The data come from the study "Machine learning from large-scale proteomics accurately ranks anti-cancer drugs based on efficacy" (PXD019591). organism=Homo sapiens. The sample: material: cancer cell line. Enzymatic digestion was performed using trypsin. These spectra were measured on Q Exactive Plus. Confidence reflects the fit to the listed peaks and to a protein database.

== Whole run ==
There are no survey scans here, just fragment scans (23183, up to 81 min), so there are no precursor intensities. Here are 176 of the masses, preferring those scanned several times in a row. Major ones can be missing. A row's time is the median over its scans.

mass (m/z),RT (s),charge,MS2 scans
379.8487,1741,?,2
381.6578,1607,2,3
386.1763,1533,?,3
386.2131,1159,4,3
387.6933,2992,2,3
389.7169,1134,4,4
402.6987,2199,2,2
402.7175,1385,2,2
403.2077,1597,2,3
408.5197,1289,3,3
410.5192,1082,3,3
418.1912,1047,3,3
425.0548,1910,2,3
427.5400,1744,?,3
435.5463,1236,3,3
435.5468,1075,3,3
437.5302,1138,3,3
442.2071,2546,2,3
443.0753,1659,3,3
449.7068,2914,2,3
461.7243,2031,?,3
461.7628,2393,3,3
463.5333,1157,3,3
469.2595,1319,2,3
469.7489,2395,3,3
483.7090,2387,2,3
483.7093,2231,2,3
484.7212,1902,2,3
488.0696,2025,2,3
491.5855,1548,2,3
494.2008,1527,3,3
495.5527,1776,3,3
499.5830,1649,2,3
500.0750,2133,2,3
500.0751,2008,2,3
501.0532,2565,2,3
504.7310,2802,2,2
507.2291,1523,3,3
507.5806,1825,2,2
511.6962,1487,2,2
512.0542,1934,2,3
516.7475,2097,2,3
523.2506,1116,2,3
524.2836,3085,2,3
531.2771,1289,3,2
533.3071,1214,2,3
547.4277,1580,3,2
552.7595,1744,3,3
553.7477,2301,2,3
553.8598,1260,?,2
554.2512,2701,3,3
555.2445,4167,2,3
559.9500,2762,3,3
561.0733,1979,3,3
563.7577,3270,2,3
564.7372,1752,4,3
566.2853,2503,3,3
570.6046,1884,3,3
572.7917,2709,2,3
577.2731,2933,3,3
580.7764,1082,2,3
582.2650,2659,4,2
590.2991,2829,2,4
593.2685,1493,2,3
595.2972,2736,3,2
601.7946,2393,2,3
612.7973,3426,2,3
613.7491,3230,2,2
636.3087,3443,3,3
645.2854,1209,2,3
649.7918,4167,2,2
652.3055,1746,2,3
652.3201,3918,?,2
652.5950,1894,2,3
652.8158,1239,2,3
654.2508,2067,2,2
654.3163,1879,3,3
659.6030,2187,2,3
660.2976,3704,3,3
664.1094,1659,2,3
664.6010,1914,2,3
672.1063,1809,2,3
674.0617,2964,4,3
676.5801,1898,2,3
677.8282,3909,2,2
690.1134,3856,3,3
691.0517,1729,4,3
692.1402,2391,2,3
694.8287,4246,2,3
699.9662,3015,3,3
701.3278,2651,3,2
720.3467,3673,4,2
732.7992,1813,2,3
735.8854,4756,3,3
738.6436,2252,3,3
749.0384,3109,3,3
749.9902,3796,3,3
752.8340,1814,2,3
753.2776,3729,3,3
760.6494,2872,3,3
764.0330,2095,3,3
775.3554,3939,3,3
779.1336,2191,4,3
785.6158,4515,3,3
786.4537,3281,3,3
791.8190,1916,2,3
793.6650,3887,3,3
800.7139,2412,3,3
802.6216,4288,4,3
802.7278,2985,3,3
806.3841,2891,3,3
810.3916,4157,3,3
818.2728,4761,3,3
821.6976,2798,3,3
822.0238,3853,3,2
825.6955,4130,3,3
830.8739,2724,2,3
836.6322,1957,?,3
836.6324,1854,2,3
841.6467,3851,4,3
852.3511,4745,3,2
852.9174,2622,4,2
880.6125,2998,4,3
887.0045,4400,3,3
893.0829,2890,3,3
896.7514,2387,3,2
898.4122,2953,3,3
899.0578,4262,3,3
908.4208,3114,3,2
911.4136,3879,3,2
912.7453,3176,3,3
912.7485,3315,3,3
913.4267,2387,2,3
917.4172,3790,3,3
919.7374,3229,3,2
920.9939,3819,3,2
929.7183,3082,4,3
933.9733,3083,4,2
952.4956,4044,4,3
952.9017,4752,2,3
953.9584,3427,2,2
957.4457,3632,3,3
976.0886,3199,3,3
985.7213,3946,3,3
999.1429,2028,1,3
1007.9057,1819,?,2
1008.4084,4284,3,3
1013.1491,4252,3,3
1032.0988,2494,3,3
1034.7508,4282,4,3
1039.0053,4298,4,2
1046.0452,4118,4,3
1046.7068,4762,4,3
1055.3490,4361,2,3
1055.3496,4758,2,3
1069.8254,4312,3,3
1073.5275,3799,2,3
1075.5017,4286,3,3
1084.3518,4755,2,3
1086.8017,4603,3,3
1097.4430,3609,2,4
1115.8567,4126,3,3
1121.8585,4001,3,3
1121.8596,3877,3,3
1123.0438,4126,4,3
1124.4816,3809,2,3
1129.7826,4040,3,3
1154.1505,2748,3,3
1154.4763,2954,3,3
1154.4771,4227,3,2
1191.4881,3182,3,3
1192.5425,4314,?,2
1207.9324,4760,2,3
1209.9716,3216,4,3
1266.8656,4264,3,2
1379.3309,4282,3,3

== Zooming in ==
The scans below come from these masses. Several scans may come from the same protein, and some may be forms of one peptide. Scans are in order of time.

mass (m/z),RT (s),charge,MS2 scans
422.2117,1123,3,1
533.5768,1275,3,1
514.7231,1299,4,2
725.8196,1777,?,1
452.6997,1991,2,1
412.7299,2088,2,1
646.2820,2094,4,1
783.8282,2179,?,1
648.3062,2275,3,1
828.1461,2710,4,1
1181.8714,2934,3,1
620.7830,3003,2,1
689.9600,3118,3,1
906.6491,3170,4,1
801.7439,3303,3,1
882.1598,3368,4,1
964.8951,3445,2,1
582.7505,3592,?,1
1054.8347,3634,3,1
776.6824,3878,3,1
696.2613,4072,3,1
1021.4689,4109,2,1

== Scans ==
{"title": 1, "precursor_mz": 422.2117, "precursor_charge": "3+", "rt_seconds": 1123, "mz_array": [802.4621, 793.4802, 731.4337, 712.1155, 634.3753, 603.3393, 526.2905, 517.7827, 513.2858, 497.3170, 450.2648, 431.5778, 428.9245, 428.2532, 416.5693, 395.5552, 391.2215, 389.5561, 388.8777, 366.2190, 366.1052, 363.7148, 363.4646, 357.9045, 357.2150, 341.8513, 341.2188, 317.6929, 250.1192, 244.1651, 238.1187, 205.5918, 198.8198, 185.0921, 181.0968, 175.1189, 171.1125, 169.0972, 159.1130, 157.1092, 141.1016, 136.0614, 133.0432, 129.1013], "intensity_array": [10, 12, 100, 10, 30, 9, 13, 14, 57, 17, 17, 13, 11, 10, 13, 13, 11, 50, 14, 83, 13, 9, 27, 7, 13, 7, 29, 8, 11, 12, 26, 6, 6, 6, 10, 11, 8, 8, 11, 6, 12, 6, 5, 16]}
Peptide: PT[Phospho]SPAPHRPPK
P(correct): 0.55
Competing matches: PTS[Phospho]PAPHRPPK (0.40)
Source protein: NAD-dependent protein deacylase sirtuin-6 (SIRT6, Q8N6T7)
Fragment assignments (top candidate): y1-H2O (129.1013); internal PA-CO (141.1016); internal PA (169.0972); y3++ (171.1125); b2-H3PO4 (181.0968); internal SP (185.0921); y2 (244.1651); y5++ (317.6929); y3 (341.2188); b3 (366.1052); y6++ (366.2190); parent-H3PO4+++ (389.5561); internal PHR (391.2215); y8++ (450.2648); y4 (497.3170); y5 (634.3753); y6 (731.4337); y7 (802.4621)

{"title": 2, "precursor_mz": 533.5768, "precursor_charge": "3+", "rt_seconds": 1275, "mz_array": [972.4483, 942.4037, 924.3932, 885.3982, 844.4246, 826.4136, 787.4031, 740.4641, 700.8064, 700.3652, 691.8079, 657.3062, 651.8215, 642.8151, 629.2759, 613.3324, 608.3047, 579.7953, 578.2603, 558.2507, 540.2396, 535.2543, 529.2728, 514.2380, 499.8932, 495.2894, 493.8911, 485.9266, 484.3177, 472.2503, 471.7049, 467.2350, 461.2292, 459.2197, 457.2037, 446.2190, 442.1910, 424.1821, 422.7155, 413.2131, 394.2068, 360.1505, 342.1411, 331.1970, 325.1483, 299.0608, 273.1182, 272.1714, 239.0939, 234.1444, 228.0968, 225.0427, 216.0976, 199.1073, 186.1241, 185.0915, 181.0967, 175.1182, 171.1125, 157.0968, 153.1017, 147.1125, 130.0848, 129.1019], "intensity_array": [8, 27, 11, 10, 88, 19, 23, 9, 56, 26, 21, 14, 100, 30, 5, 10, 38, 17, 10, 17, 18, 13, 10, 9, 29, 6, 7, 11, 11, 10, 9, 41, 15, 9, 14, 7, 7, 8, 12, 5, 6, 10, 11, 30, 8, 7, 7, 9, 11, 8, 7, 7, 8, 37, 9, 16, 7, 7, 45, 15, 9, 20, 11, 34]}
Peptide: TPSGTNVGSSGRS[Phospho]PSK
P(correct): 0.90
Competing matches: TPSGTNVGSS[Phospho]GRSPSK (0.05)
Source protein: Protein transport protein Sec61 subunit beta (SEC61B, P60468)
Fragment assignments (top candidate): y1-H2O (129.1019); y1-NH3 (130.0848); y1 (147.1125); y3-H2O++ (157.0968); a2 (171.1125); b2-H2O (181.0967); internal PS (185.0915); b2 (199.1073); internal TN (216.0976); y2 (234.1444); internal GTN (273.1182); b4-H2O (325.1483); y3 (331.1970); internal SGTN (360.1505); y8-H3PO4++ (394.2068); y9-H3PO4++ (422.7155); internal PSGTN (457.2037); y9++ (471.7049); y10-H3PO4++ (472.2503); y15+++ (499.8932); y11-H3PO4++ (529.2728); b6-H2O (540.2396); b6 (558.2507); y11++ (578.2603); y12-H3PO4++ (579.7953); y13-H3PO4++ (608.3047); y14-H3PO4++ (651.8215); y14-H2O++ (691.8079); y14++ (700.8064); y8-H3PO4 (787.4031); y9-H3PO4 (844.4246); y9-H2O (924.3932); y9 (942.4037)

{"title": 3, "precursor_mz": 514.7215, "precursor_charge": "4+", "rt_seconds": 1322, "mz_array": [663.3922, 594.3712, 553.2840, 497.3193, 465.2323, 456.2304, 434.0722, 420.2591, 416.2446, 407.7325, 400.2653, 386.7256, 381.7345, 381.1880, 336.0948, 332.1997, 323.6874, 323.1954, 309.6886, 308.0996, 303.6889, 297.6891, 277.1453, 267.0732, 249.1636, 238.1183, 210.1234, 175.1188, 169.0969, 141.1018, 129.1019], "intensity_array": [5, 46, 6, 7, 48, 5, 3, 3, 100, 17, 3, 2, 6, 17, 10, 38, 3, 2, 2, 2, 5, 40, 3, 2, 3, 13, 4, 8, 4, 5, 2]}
Peptide: unidentified

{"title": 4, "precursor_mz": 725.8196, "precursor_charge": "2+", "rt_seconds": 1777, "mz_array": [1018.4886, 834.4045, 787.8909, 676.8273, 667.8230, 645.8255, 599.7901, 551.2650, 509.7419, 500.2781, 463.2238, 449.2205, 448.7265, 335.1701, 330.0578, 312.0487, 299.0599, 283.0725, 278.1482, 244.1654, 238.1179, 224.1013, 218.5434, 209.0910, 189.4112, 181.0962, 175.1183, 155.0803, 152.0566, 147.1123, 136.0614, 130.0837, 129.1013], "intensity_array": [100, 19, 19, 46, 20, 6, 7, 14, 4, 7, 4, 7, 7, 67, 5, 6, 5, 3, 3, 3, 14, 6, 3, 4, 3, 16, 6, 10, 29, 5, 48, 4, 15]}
Peptide: PGPT[Phospho]PSGTNVGSSGR
P(correct): 0.90
Source protein: Protein transport protein Sec61 subunit beta (SEC61B, P60468)
Fragment assignments: b2 (155.0803); y1 (175.1183); b4-H3PO4 (335.1701); y5 (463.2238); y11++ (509.7419); y12-H3PO4++ (551.2650); y13-H3PO4++ (599.7901); parent-H3PO4++ (676.8273); y9 (834.4045); y11 (1018.4886)

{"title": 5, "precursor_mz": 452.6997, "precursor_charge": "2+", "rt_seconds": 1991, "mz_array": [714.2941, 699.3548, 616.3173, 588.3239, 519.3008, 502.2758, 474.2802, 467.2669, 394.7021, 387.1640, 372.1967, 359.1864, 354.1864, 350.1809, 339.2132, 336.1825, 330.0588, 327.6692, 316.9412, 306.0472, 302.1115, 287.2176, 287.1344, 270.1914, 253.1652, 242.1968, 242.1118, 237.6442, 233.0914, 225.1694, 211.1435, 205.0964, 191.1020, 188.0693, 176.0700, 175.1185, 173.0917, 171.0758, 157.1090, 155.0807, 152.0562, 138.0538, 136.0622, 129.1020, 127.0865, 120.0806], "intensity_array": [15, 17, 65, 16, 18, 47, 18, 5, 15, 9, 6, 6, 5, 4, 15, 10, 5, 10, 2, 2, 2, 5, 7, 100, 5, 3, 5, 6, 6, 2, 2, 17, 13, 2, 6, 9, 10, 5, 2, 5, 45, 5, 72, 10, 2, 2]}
Peptide: RLS[Phospho]YNTA
P(correct): 0.99
Source protein: Large ribosomal subunit protein eL34 (RPL34, P49207)
Fragment assignments: y2-H2O (173.0917); y2 (191.1020); a2 (242.1968); b2-NH3 (253.1652); b2 (270.1914); y3-H2O (287.1344); b3-H3PO4 (339.2132); b6-H3PO4++ (359.1864); b4-H3PO4 (502.2758); b5-H3PO4 (616.3173); b5 (714.2941)

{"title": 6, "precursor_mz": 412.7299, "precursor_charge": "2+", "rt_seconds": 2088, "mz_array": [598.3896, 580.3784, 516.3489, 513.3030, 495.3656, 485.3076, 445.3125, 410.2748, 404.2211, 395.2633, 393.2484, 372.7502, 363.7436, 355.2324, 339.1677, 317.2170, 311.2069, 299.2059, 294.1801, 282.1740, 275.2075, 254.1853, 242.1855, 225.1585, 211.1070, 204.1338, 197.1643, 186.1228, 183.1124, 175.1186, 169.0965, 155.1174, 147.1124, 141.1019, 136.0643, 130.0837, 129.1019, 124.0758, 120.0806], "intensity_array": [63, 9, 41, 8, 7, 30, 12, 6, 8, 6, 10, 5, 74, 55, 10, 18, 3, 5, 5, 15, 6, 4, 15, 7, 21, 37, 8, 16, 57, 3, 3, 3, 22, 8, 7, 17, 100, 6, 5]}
Peptide: unidentified

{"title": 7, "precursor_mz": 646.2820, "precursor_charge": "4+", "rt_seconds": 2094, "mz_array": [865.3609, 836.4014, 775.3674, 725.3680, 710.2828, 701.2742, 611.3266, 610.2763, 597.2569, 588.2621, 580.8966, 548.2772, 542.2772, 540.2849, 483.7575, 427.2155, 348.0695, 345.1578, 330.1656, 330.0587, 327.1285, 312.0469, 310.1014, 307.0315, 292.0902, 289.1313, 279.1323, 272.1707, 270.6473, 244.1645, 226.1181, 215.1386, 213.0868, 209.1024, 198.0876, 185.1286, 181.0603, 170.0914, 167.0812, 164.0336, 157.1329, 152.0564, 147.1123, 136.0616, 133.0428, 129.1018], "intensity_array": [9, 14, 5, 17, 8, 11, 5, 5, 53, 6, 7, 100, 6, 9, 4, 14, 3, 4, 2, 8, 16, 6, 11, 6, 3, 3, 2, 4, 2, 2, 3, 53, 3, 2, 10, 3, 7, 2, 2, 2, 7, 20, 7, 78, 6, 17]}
Peptide: S[Phospho]QEIDDHQHEMSVLQNAHQQK
P(correct): 0.98
Source protein: Thyroid receptor-interacting protein 11 (TRIP11, Q15643)
Fragment assignments: y1-H2O (129.1018); y1 (147.1123); b2-H3PO4 (198.0876); y4++ (270.6473); b3-H3PO4 (327.1285); y7++ (427.2155); y8++ (483.7575); y4 (540.2849); y5 (611.3266); b12-H3PO4++ (710.2828); y6 (725.3680); y13++ (775.3674); y7-NH3 (836.4014)

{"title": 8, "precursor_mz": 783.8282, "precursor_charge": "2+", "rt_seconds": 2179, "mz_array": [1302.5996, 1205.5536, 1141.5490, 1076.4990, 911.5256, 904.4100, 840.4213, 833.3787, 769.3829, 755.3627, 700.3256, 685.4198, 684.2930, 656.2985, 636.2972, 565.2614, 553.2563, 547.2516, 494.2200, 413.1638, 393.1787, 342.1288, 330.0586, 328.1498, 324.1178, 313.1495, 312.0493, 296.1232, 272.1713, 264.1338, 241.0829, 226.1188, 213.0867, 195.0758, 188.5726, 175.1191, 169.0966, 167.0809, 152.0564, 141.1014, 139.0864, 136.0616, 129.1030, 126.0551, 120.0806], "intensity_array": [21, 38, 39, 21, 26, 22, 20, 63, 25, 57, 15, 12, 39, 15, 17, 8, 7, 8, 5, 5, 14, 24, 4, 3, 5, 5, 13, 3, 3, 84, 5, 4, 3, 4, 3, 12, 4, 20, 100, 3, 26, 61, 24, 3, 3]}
Peptide: S[Phospho]PPETAAPVEDM[Oxidation]AR
P(correct): 0.99
Source protein: SH3 domain-binding protein 1 (SH3BP1, Q9Y3L3) (or a close relative)
Fragment assignments: b2-H3PO4 (167.0809); y1 (175.1191); b3-H3PO4 (264.1338); internal PET (328.1498); b4-H3PO4 (393.1787); b5-H3PO4 (494.2200); b6-H3PO4 (565.2614); b7-H3PO4 (636.2972); y13++ (700.3256); y7-CH4SO (769.3829); y7 (833.3787); y8-CH4SO (840.4213); y8 (904.4100); y10 (1076.4990); y11-CH4SO (1141.5490); y11 (1205.5536); y12 (1302.5996)

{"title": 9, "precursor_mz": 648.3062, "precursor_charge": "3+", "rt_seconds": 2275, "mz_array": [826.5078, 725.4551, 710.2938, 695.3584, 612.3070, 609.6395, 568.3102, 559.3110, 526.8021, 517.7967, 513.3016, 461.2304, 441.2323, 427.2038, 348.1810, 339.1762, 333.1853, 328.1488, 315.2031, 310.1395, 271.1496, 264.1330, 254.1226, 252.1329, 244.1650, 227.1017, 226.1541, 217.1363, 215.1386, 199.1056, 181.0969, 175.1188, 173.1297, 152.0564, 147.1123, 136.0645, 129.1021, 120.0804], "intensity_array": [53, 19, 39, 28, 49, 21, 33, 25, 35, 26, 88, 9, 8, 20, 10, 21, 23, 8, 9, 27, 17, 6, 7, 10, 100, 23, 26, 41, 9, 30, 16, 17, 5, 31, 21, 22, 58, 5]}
Peptide: NRSS[Phospho]GKT[Phospho]PETLVPTAPK
P(correct): 0.50
Competing matches: NRS[Phospho]SGKT[Phospho]PETLVPTAPK (0.45)
Source protein: Mediator of DNA damage checkpoint protein 1 (MDC1, Q14676)
Fragment assignments (top candidate): y1-H2O (129.1021); y1 (147.1123); internal PT-H2O (181.0969); internal PT (199.1056); internal TL (215.1386); y2-H2O (226.1541); internal PE (227.1017); y2 (244.1650); b2-NH3 (254.1226); b2 (271.1496); internal PET-H2O (310.1395); y3 (315.2031); internal PET (328.1488); b4-H3PO4 (427.2038); internal PETL (441.2323); y5 (513.3016); y10-H2O++ (517.7967); y10++ (526.8021); b6 (710.2938); y7 (725.4551); y8 (826.5078)

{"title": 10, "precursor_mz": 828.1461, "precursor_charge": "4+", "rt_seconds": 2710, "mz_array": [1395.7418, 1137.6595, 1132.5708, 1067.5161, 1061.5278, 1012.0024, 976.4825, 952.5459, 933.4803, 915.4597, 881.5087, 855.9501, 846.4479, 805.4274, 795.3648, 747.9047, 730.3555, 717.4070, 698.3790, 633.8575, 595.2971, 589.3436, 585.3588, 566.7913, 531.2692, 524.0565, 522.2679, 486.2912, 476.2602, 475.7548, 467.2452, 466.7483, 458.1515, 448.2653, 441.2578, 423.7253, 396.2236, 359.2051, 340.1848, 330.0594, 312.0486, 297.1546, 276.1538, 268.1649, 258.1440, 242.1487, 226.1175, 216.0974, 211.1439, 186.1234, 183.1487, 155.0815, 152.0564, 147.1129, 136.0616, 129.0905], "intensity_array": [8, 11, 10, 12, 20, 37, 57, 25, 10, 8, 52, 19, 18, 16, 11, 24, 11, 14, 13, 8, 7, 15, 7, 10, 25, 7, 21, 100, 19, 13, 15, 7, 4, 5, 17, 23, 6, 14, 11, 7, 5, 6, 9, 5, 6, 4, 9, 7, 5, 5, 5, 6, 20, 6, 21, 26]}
Peptide: GAPGLAHLQESQAGS[Phospho]DTDVEEGKAPQAVPLEK
P(correct): 0.95
Source protein: Mediator of DNA damage checkpoint protein 1 (MDC1, Q14676)
Fragment assignments: y1 (147.1129); internal PG (155.0815); internal PL-CO (183.1487); internal GK (186.1234); internal PL (211.1439); internal SQ (216.0974); b3 (226.1175); internal LQ (242.1487); y2-H2O (258.1440); internal PGL (268.1649); y2 (276.1538); internal APQ (297.1546); internal PLE (340.1848); b8++ (359.2051); b5 (396.2236); y8++ (441.2578); internal PGLAH (476.2602); y4 (486.2912); b11-H2O++ (522.2679); b11++ (531.2692); y5 (585.3588); internal PGLAHL (589.3436); b12++ (595.2971); y12++ (633.8575); y13++ (698.3790); b8 (717.4070); y14++ (747.9047); y15++ (805.4274); y16++ (855.9501); y8 (881.5087); y9 (952.5459); y19-H3PO4++ (976.4825); y20-H3PO4++ (1012.0024); b11 (1061.5278); y11 (1137.6595); y13 (1395.7418)

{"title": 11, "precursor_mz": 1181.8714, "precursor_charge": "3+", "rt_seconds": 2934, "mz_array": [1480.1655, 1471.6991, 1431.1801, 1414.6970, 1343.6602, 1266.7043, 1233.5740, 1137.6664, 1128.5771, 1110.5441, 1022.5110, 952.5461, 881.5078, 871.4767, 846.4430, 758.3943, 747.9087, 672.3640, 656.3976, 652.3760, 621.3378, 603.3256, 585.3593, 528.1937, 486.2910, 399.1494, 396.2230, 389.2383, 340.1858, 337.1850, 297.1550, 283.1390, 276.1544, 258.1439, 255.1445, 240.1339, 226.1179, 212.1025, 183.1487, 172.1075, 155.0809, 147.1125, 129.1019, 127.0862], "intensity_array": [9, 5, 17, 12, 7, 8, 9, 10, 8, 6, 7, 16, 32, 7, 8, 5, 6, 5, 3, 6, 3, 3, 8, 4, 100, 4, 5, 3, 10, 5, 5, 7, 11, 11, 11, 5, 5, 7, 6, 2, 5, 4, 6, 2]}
Relative to scan 10, the neutral mass is about 234.04 Da heavier. Recurring here: that scan's y1, y2, y4, y5, y8, y9, y11 and y14++.
Peptide: GPGAPGLAHLQESQAGS[Phospho]DT[Phospho]DVEEGKAPQAVPLEK
P(correct): 0.85
Competing matches: GPGAPGLAHLQES[Phospho]QAGS[Phospho]DTDVEEGKAPQAVPLEK (0.05)
Source protein: Mediator of DNA damage checkpoint protein 1 (MDC1, Q14676)
Fragment assignments (top candidate): a2 (127.0862); y1-H2O (129.1019); y1 (147.1125); b2 (155.0809); b3 (212.1025); internal PQ (226.1179); a4 (255.1445); y2-H2O (258.1439); y2 (276.1544); b4 (283.1390); internal APQ (297.1550); internal PLE (340.1858); y3 (389.2383); internal PQAV (396.2230); y4 (486.2910); y5 (585.3593); b8-H2O (603.3256); b8 (621.3378); y6 (656.3976); y14++ (747.9087); b9 (758.3943); b10 (871.4767); y8 (881.5078); y9 (952.5461); b12 (1128.5771); y11 (1137.6664); y12 (1266.7043); b14 (1343.6602); b15 (1414.6970)

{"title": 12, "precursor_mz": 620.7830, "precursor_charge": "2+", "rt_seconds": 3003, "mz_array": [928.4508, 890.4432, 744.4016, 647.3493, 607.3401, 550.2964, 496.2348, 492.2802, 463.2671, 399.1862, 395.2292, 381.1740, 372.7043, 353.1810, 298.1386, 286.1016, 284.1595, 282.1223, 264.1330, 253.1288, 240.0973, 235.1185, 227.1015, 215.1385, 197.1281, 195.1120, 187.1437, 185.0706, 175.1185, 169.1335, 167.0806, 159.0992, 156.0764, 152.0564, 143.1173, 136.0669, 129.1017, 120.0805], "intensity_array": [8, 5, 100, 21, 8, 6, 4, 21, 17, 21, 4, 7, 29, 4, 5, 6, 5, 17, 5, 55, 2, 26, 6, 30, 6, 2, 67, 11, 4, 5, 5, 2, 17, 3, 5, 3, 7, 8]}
Peptide: TLS[Phospho]DPPSPLPH
P(correct): 0.95
Source protein: Arf-GAP with SH3 domain, ANK repeat and PH domain-containing protein 1 (ASAP1, Q9ULH1)
Fragment assignments: y1 (156.0764); a2 (187.1437); internal PP (195.1120); b2-H2O (197.1281); b2 (215.1385); y2-H2O (235.1185); y2 (253.1288); b3-H3PO4 (284.1595); y7++ (372.7043); internal PSPL (395.2292); b4-H3PO4 (399.1862); y4 (463.2671); internal PPSPL (492.2802); b5-H3PO4 (496.2348); y5 (550.2964); y6 (647.3493); y7 (744.4016); y9-H3PO4 (928.4508)

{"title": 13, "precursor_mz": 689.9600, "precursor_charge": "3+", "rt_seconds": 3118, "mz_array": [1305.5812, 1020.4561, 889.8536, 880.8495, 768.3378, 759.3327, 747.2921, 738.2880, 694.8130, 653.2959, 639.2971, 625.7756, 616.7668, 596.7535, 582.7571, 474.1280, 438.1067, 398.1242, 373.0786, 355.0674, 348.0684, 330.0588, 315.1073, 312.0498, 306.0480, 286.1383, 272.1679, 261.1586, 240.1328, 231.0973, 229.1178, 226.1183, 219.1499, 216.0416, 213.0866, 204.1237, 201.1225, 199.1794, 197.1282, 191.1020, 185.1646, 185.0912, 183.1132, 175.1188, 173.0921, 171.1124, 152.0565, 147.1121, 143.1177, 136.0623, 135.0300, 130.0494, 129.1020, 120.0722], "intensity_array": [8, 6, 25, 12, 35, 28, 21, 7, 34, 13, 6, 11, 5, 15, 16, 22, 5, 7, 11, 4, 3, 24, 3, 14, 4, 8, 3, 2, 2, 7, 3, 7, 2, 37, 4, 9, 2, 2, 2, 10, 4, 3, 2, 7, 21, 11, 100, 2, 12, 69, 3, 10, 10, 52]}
Peptide: VADPDHDHTGFLT[Phospho]EYVAT
P(correct): 0.60
Competing matches: VADPDHDHTGFLTEY[Phospho]VAT (0.30)
Source protein: Mitogen-activated protein kinase 1 (MAPK1, P28482)
Fragment assignments (top candidate): a2 (143.1177); b2 (171.1124); y2-H2O (173.0921); y2 (191.1020); b3 (286.1383); internal T[Phospho]EY (474.1280); b11++ (596.7535); b12++ (653.2959); b13-H3PO4++ (694.8130); b14-H3PO4++ (759.3327); b15-H2O++ (880.8495); b15++ (889.8536); b12 (1305.5812)

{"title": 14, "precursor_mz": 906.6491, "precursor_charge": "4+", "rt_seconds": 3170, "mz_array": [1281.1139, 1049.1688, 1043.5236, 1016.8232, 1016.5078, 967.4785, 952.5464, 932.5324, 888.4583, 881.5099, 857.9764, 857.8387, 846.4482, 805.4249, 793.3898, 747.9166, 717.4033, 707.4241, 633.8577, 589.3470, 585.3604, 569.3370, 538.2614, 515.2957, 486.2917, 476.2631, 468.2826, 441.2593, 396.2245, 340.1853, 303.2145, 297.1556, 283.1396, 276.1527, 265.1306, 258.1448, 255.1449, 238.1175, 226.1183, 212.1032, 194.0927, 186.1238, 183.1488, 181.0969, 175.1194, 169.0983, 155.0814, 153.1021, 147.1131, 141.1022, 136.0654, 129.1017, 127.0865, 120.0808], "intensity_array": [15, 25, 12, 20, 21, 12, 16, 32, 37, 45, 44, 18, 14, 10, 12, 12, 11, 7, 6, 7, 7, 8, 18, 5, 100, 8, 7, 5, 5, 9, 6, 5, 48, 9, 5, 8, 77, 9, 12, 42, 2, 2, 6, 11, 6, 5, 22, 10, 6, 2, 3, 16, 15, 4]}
Against scan 11, this peptide measures about 79.97 Da heavier. Recurring here: that scan's b4, y1, y2, y4, y5, y8, y9 and y14++.
Peptide: GPGAPGLAHLQES[Phospho]QAGS[Phospho]DT[Phospho]DVEEGKAPQAVPLEK
P(correct): 0.70
Source protein: Mediator of DNA damage checkpoint protein 1 (MDC1, Q14676), if the peptide is right
Fragment assignments: a2 (127.0865); y1-H2O (129.1017); internal AP-CO (141.1022); y1 (147.1131); b2 (155.0814); internal AP (169.0983); internal GK (186.1238); b3-H2O (194.0927); b3 (212.1032); internal PQ (226.1183); a4 (255.1449); y2-H2O (258.1448); b4-H2O (265.1306); y2 (276.1527); b4 (283.1396); internal APQ (297.1556); internal PLE (340.1853); internal PQAV (396.2245); y8++ (441.2593); y4-H2O (468.2826); internal PGLAH (476.2631); y4 (486.2917); y11++ (569.3370); y5 (585.3604); internal PGLAHL (589.3470); y12++ (633.8577); y14++ (747.9166); y15++ (805.4249); y8 (881.5099); y9 (952.5464)

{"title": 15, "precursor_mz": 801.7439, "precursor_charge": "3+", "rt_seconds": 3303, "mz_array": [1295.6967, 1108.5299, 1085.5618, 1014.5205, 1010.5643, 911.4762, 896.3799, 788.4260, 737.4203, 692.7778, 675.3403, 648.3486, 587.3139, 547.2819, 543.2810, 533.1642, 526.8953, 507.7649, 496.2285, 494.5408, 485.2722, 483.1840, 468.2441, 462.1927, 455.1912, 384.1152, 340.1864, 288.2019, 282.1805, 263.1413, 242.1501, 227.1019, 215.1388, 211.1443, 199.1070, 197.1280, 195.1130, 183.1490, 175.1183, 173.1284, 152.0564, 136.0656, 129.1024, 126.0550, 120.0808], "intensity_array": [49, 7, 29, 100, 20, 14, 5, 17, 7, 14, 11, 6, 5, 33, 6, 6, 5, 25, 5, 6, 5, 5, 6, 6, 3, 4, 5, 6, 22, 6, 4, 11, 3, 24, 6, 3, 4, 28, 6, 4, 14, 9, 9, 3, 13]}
Peptide: SSVKT[Phospho]PESIVPIAPELQPSTSR
P(correct): 0.45
Competing matches: S[Phospho]SVKTPESIVPIAPELQPSTSR (0.20); SS[Phospho]VKTPESIVPIAPELQPSTSR (0.10); SSVKTPES[Phospho]IVPIAPELQPSTSR (0.10)
Source protein: Mediator of DNA damage checkpoint protein 1 (MDC1, Q14676)
Fragment assignments (top candidate): y1 (175.1183); internal PI-CO (183.1490); internal VP (197.1280); internal PE-CO (199.1070); internal PI (211.1443); internal PE (227.1019); internal LQ (242.1501); internal PIA (282.1805); internal PEL (340.1864); internal PELQ (468.2441); b5-H3PO4 (485.2722); b9-H2O++ (496.2285); y9++ (507.7649); y10++ (543.2810); y5 (547.2819); y12++ (648.3486); y6 (675.3403); y7 (788.4260); b8 (896.3799); b9-H3PO4 (911.4762); b10-H3PO4 (1010.5643); y9 (1014.5205); y10 (1085.5618); b10 (1108.5299); y12 (1295.6967)

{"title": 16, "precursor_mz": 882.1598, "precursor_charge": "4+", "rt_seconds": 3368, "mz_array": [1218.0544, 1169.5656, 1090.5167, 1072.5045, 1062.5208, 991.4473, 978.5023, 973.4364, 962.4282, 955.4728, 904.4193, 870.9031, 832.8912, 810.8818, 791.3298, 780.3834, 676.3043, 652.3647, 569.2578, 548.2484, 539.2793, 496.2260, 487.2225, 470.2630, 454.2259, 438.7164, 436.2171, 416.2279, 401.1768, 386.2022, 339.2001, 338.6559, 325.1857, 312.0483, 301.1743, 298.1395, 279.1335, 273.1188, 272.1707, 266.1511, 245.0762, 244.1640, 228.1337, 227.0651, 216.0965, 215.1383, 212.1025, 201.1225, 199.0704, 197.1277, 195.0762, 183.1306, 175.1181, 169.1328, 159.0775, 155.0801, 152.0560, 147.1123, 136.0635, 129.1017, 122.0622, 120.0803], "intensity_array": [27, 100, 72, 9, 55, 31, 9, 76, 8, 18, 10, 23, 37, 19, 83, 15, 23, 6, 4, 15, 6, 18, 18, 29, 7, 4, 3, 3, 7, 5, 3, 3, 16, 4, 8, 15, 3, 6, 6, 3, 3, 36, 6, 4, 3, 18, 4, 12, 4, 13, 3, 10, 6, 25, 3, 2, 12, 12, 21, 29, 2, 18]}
Peptide: REDFQDISVPVQEDELSKVEESSEIS[Phospho]PEPK
P(correct): 0.90
Source protein: Ubiquitin carboxyl-terminal hydrolase 1 (USP1, O94782)
Fragment assignments: imm(F) (120.0803); y1-H2O (129.1017); y1 (147.1123); internal VP-CO (169.1328); internal VP (197.1277); internal IS (201.1225); internal ED-H2O (227.0651); internal VQ (228.1337); y2 (244.1640); internal ED (245.0762); internal PVQ (325.1857); b5++ (338.6559); b3 (401.1768); internal PVQE (454.2259); y4 (470.2630); b8-H2O++ (487.2225); b8++ (496.2260); y5-H3PO4 (539.2793); b4 (548.2484); internal PVQED (569.2578); y6-H3PO4 (652.3647); b5 (676.3043); b6 (791.3298); b7 (904.4193); y9-H3PO4 (955.4728); b8-H2O (973.4364); b8 (991.4473); a9 (1062.5208); b9-H2O (1072.5045); b9 (1090.5167); b10-H2O (1169.5656)

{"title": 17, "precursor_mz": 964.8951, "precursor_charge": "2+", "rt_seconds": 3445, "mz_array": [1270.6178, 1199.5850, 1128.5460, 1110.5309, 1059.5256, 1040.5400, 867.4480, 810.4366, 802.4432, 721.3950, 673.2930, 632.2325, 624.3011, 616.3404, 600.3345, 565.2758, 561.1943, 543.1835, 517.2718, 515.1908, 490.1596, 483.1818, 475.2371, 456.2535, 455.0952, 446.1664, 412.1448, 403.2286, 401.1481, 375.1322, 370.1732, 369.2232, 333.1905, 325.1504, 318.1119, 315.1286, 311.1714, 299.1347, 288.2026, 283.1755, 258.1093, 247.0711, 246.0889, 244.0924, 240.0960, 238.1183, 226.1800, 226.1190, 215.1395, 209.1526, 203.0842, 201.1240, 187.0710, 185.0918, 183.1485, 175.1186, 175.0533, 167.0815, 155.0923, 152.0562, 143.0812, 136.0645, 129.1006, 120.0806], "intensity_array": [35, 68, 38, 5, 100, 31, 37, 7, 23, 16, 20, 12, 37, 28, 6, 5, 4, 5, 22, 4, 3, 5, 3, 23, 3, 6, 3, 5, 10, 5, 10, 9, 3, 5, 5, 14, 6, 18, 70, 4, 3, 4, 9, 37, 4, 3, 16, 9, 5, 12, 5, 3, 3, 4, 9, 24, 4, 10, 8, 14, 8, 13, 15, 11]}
Peptide: AGDMADAAS[Phospho]PC[Carbamidomethyl]SVVNDLR
P(correct): 0.99
Source protein: Thimet oligopeptidase (THOP1, P52888)
Fragment assignments: internal AA (143.0812); y1 (175.1186); internal AD (187.0710); internal MA (203.0842); b3 (244.0924); internal ADA (258.1093); y2 (288.2026); internal DMA (318.1119); b4 (375.1322); y3 (403.2286); b5 (446.1664); y4 (517.2718); b6-H2O (543.1835); b6 (561.1943); y5 (616.3404); b7 (632.2325); y7 (802.4432); y9 (1059.5256); y10-H3PO4 (1128.5460); y11-H3PO4 (1199.5850); y12-H3PO4 (1270.6178)

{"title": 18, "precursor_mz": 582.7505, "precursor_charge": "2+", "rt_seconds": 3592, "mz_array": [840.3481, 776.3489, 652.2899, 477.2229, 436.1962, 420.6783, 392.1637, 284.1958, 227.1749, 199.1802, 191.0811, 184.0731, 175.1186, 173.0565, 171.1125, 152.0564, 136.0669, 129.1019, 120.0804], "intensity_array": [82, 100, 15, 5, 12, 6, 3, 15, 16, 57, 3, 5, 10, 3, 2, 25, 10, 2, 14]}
Peptide: LLGMS[Phospho]FM[Oxidation]NR
P(correct): 0.98
Source protein: Leucyl-cystinyl aminopeptidase (LNPEP, Q9UIQ6)
Fragment assignments: imm(F) (120.0804); internal LG (171.1125); y1 (175.1186); a2 (199.1802); b2 (227.1749); b3 (284.1958); y6-H3PO4++ (392.1637); y7-H3PO4++ (420.6783); y3 (436.1962); y8-H3PO4++ (477.2229); y5-H3PO4 (652.2899); y7-H3PO4 (840.3481)

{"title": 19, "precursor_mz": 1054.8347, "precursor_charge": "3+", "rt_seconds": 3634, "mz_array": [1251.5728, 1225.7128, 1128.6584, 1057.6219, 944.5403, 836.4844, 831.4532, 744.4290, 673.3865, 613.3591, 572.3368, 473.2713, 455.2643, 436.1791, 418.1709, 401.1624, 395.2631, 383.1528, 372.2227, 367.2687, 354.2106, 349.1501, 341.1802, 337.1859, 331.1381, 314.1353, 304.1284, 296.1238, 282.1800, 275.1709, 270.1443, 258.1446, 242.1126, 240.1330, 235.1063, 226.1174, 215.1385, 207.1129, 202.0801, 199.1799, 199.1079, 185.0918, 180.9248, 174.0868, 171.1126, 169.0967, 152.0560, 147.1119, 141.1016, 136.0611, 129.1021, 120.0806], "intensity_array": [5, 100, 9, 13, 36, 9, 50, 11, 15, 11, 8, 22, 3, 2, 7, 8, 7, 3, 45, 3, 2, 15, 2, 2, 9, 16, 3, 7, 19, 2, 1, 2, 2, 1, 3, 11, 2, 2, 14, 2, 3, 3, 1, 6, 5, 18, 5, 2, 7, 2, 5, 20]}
Peptide: NSFSFSDEKLNS[Phospho]PTDSTPALLSATVTPQK
P(correct): 0.60
Competing matches: NSFSFS[Phospho]DEKLNSPTDSTPALLSATVTPQK (0.25); NSFSFSDEKLNSPTDS[Phospho]TPALLSATVTPQK (0.05); NSFSFSDEKLNSPTDST[Phospho]PALLSATVTPQK (0.05)
Source protein: Regulator of cell cycle RGCC (RGCC, Q9H4X1)
Fragment assignments (top candidate): imm(F) (120.0806); y1-H2O (129.1021); internal PA-CO (141.1016); y1 (147.1119); internal PA (169.0967); internal PT-CO (171.1126); a2 (174.0868); internal PT (199.1079); b2 (202.0801); internal SF-CO (207.1129); internal PQ (226.1174); internal SF (235.1063); y2-NH3 (258.1446); internal TPA (270.1443); y2 (275.1709); internal PAL (282.1800); internal PTD-H2O (296.1238); internal PTD (314.1353); b3-H2O (331.1381); b3 (349.1501); y3-H2O (354.2106); y3 (372.2227); internal PALL (395.2631); internal PTDS (401.1624); b4-H2O (418.1709); b4 (436.1791); y4-H2O (455.2643); y4 (473.2713); y5 (572.3368); y12++ (613.3591); y6 (673.3865); y7 (744.4290); y8 (831.4532); y9 (944.5403); y10 (1057.6219); y11 (1128.6584); y12 (1225.7128)

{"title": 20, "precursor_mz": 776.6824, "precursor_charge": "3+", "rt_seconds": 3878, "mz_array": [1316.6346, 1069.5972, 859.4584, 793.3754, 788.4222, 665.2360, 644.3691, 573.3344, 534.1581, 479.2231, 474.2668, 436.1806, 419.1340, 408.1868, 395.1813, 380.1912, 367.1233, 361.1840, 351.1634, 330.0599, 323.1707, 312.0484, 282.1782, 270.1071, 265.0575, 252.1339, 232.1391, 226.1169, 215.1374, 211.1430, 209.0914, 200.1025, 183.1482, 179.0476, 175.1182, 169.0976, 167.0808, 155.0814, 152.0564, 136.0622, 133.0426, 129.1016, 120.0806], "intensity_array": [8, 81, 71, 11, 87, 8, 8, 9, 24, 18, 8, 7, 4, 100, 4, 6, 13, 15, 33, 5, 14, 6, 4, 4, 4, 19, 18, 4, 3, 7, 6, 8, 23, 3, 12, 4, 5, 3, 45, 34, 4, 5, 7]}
Peptide: [Gln->pyro-Glu]-QPAAGAPS[Phospho]PGDSC[Carbamidomethyl]PLAGSAVLEGR
P(correct): 0.95
Source protein: Aryl hydrocarbon receptor repressor (AHRR, A9YTQ3)
Fragment assignments: imm(C(cam)) (133.0426); internal PG (155.0814); internal PA (169.0976); y1 (175.1182); internal PL-CO (183.1482); internal AAG (200.1025); b2 (209.0914); internal PL (211.1430); internal GAP (226.1169); y2 (232.1391); a3 (252.1339); internal PS[Phospho] (265.0575); internal PGD (270.1071); internal PLA (282.1782); a4 (323.1707); b4 (351.1634); y3 (361.1840); a5 (380.1912); b5 (408.1868); internal PS[Phospho]PG (419.1340); y4 (474.2668); b6 (479.2231); internal PS[Phospho]PGD (534.1581); y5 (573.3344); y6 (644.3691); y8 (788.4222); y16++ (793.3754); y9 (859.4584); y11 (1069.5972)

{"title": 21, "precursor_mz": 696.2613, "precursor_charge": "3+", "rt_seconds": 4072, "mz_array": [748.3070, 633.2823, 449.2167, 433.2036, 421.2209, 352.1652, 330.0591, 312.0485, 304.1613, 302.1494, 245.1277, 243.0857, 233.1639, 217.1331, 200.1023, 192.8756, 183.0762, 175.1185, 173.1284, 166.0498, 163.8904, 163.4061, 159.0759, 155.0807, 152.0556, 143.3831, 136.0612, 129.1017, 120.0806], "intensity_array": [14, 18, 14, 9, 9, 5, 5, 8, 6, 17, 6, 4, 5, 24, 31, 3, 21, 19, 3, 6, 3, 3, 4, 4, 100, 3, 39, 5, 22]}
Peptide: AQPFGFIDS[Phospho]DT[Phospho]DAEEER
P(correct): 0.90
Source protein: Mediator of DNA damage checkpoint protein 1 (MDC1, Q14676)
Fragment assignments: imm(F) (120.0806); y1 (175.1185); b2-NH3 (183.0762); b2 (200.1023); internal PFG (302.1494); y2 (304.1613); internal FGF (352.1652); y3 (433.2036); internal PFGF (449.2167); y5 (633.2823); y6 (748.3070)

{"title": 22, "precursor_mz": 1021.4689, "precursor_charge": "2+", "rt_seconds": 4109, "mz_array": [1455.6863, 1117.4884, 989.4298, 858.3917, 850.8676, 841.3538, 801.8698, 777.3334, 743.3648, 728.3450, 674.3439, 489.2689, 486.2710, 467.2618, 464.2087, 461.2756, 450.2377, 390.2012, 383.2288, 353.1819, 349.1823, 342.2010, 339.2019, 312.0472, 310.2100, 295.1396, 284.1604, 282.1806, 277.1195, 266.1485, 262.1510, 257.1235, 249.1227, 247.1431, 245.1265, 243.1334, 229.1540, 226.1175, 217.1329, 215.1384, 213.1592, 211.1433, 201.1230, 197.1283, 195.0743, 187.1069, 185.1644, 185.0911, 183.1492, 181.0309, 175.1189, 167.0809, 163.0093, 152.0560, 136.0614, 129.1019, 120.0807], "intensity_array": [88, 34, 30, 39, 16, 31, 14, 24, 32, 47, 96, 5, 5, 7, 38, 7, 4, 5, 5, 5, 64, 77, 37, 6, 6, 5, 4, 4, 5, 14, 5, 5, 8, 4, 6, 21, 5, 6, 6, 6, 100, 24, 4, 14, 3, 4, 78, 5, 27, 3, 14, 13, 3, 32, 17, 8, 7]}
Peptide: VLEFPLQQMDS[Phospho]PLDSSR
P(correct): 0.99
Source protein: Translation initiation factor eIF2B subunit epsilon (EIF2B5, Q13144)
Fragment assignments: imm(F) (120.0807); y1 (175.1189); internal PL-CO (183.1492); a2 (185.1644); internal PL (211.1433); b2 (213.1592); internal LE-CO (215.1384); internal LE (243.1334); y2-NH3 (245.1265); internal EF-CO (249.1227); internal QQ (257.1235); y2 (262.1510); internal EF (277.1195); internal PLQ (339.2019); b3 (342.2010); y3 (349.1823); internal LEF (390.2012); a4 (461.2756); y4 (464.2087); internal PLQQ (467.2618); internal FPLQ (486.2710); b4 (489.2689); y6 (674.3439); y13-H3PO4++ (728.3450); y7-H3PO4 (743.3648); y13++ (777.3334); y14++ (850.8676); y8-H3PO4 (858.3917); y9-H3PO4 (989.4298); y10-H3PO4 (1117.4884); y13-H3PO4 (1455.6863)

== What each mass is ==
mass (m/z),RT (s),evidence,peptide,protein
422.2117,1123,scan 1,PT[Phospho]SPAPHRPPK (site uncertain),SIRT6
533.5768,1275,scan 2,TPSGTNVGSSGRS[Phospho]PSK (site uncertain),SEC61B
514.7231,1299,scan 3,unknown,-
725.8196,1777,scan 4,PGPT[Phospho]PSGTNVGSSGR,SEC61B
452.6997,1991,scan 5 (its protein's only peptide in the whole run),RLS[Phospho]YNTA,RPL34 (rests on one peptide)
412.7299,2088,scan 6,unknown,-
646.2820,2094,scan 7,S[Phospho]QEIDDHQHEMSVLQNAHQQK,TRIP11
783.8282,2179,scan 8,S[Phospho]PPETAAPVEDM[Oxidation]AR,SH3BP1 (or a close relative)
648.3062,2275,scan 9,NRSS[Phospho]GKT[Phospho]PETLVPTAPK (site uncertain),MDC1
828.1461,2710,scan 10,GAPGLAHLQESQAGS[Phospho]DTDVEEGKAPQAVPLEK,MDC1
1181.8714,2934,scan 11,GPGAPGLAHLQESQAGS[Phospho]DT[Phospho]DVEEGKAPQAVPLEK (site uncertain),MDC1
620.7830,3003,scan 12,TLS[Phospho]DPPSPLPH,ASAP1
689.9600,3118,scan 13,VADPDHDHTGFLT[Phospho]EYVAT (site uncertain),MAPK1
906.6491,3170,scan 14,GPGAPGLAHLQES[Phospho]QAGS[Phospho]DT[Phospho]DVEEGKAPQAVPLEK (uncertain),"MDC1, if the peptide is right"
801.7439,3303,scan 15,SSVKT[Phospho]PESIVPIAPELQPSTSR (site uncertain),MDC1
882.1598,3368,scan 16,REDFQDISVPVQEDELSKVEESSEIS[Phospho]PEPK,USP1
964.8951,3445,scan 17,AGDMADAAS[Phospho]PC[Carbamidomethyl]SVVNDLR,THOP1
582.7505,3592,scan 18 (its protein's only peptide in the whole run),LLGMS[Phospho]FM[Oxidation]NR,LNPEP (rests on one peptide)
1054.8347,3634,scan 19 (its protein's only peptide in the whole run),NSFSFSDEKLNS[Phospho]PTDSTPALLSATVTPQK (site uncertain),RGCC (rests on one peptide)
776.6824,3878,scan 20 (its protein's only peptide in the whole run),[Gln->pyro-Glu]-QPAAGAPS[Phospho]PGDSC[Carbamidomethyl]PLAGSAVLEGR,AHRR (rests on one peptide)
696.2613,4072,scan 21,AQPFGFIDS[Phospho]DT[Phospho]DAEEER,MDC1
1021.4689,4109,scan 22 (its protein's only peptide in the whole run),VLEFPLQQMDS[Phospho]PLDSSR,EIF2B5 (rests on one peptide)

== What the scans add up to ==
- Scans 2 and 4: 2 peptides of Protein transport protein Sec61 subunit beta (SEC61B, P60468). These scans cover residues 2-20 of its 96 residues.
- Scans 9, 10, 11, 15 and 21: 5 peptides of Mediator of DNA damage checkpoint protein 1 (MDC1, Q14676). These scans cover residues 321-337, 360-393, 1397-1413 and 1563-1584 of its 2089 residues. Scan 14 may belong here too.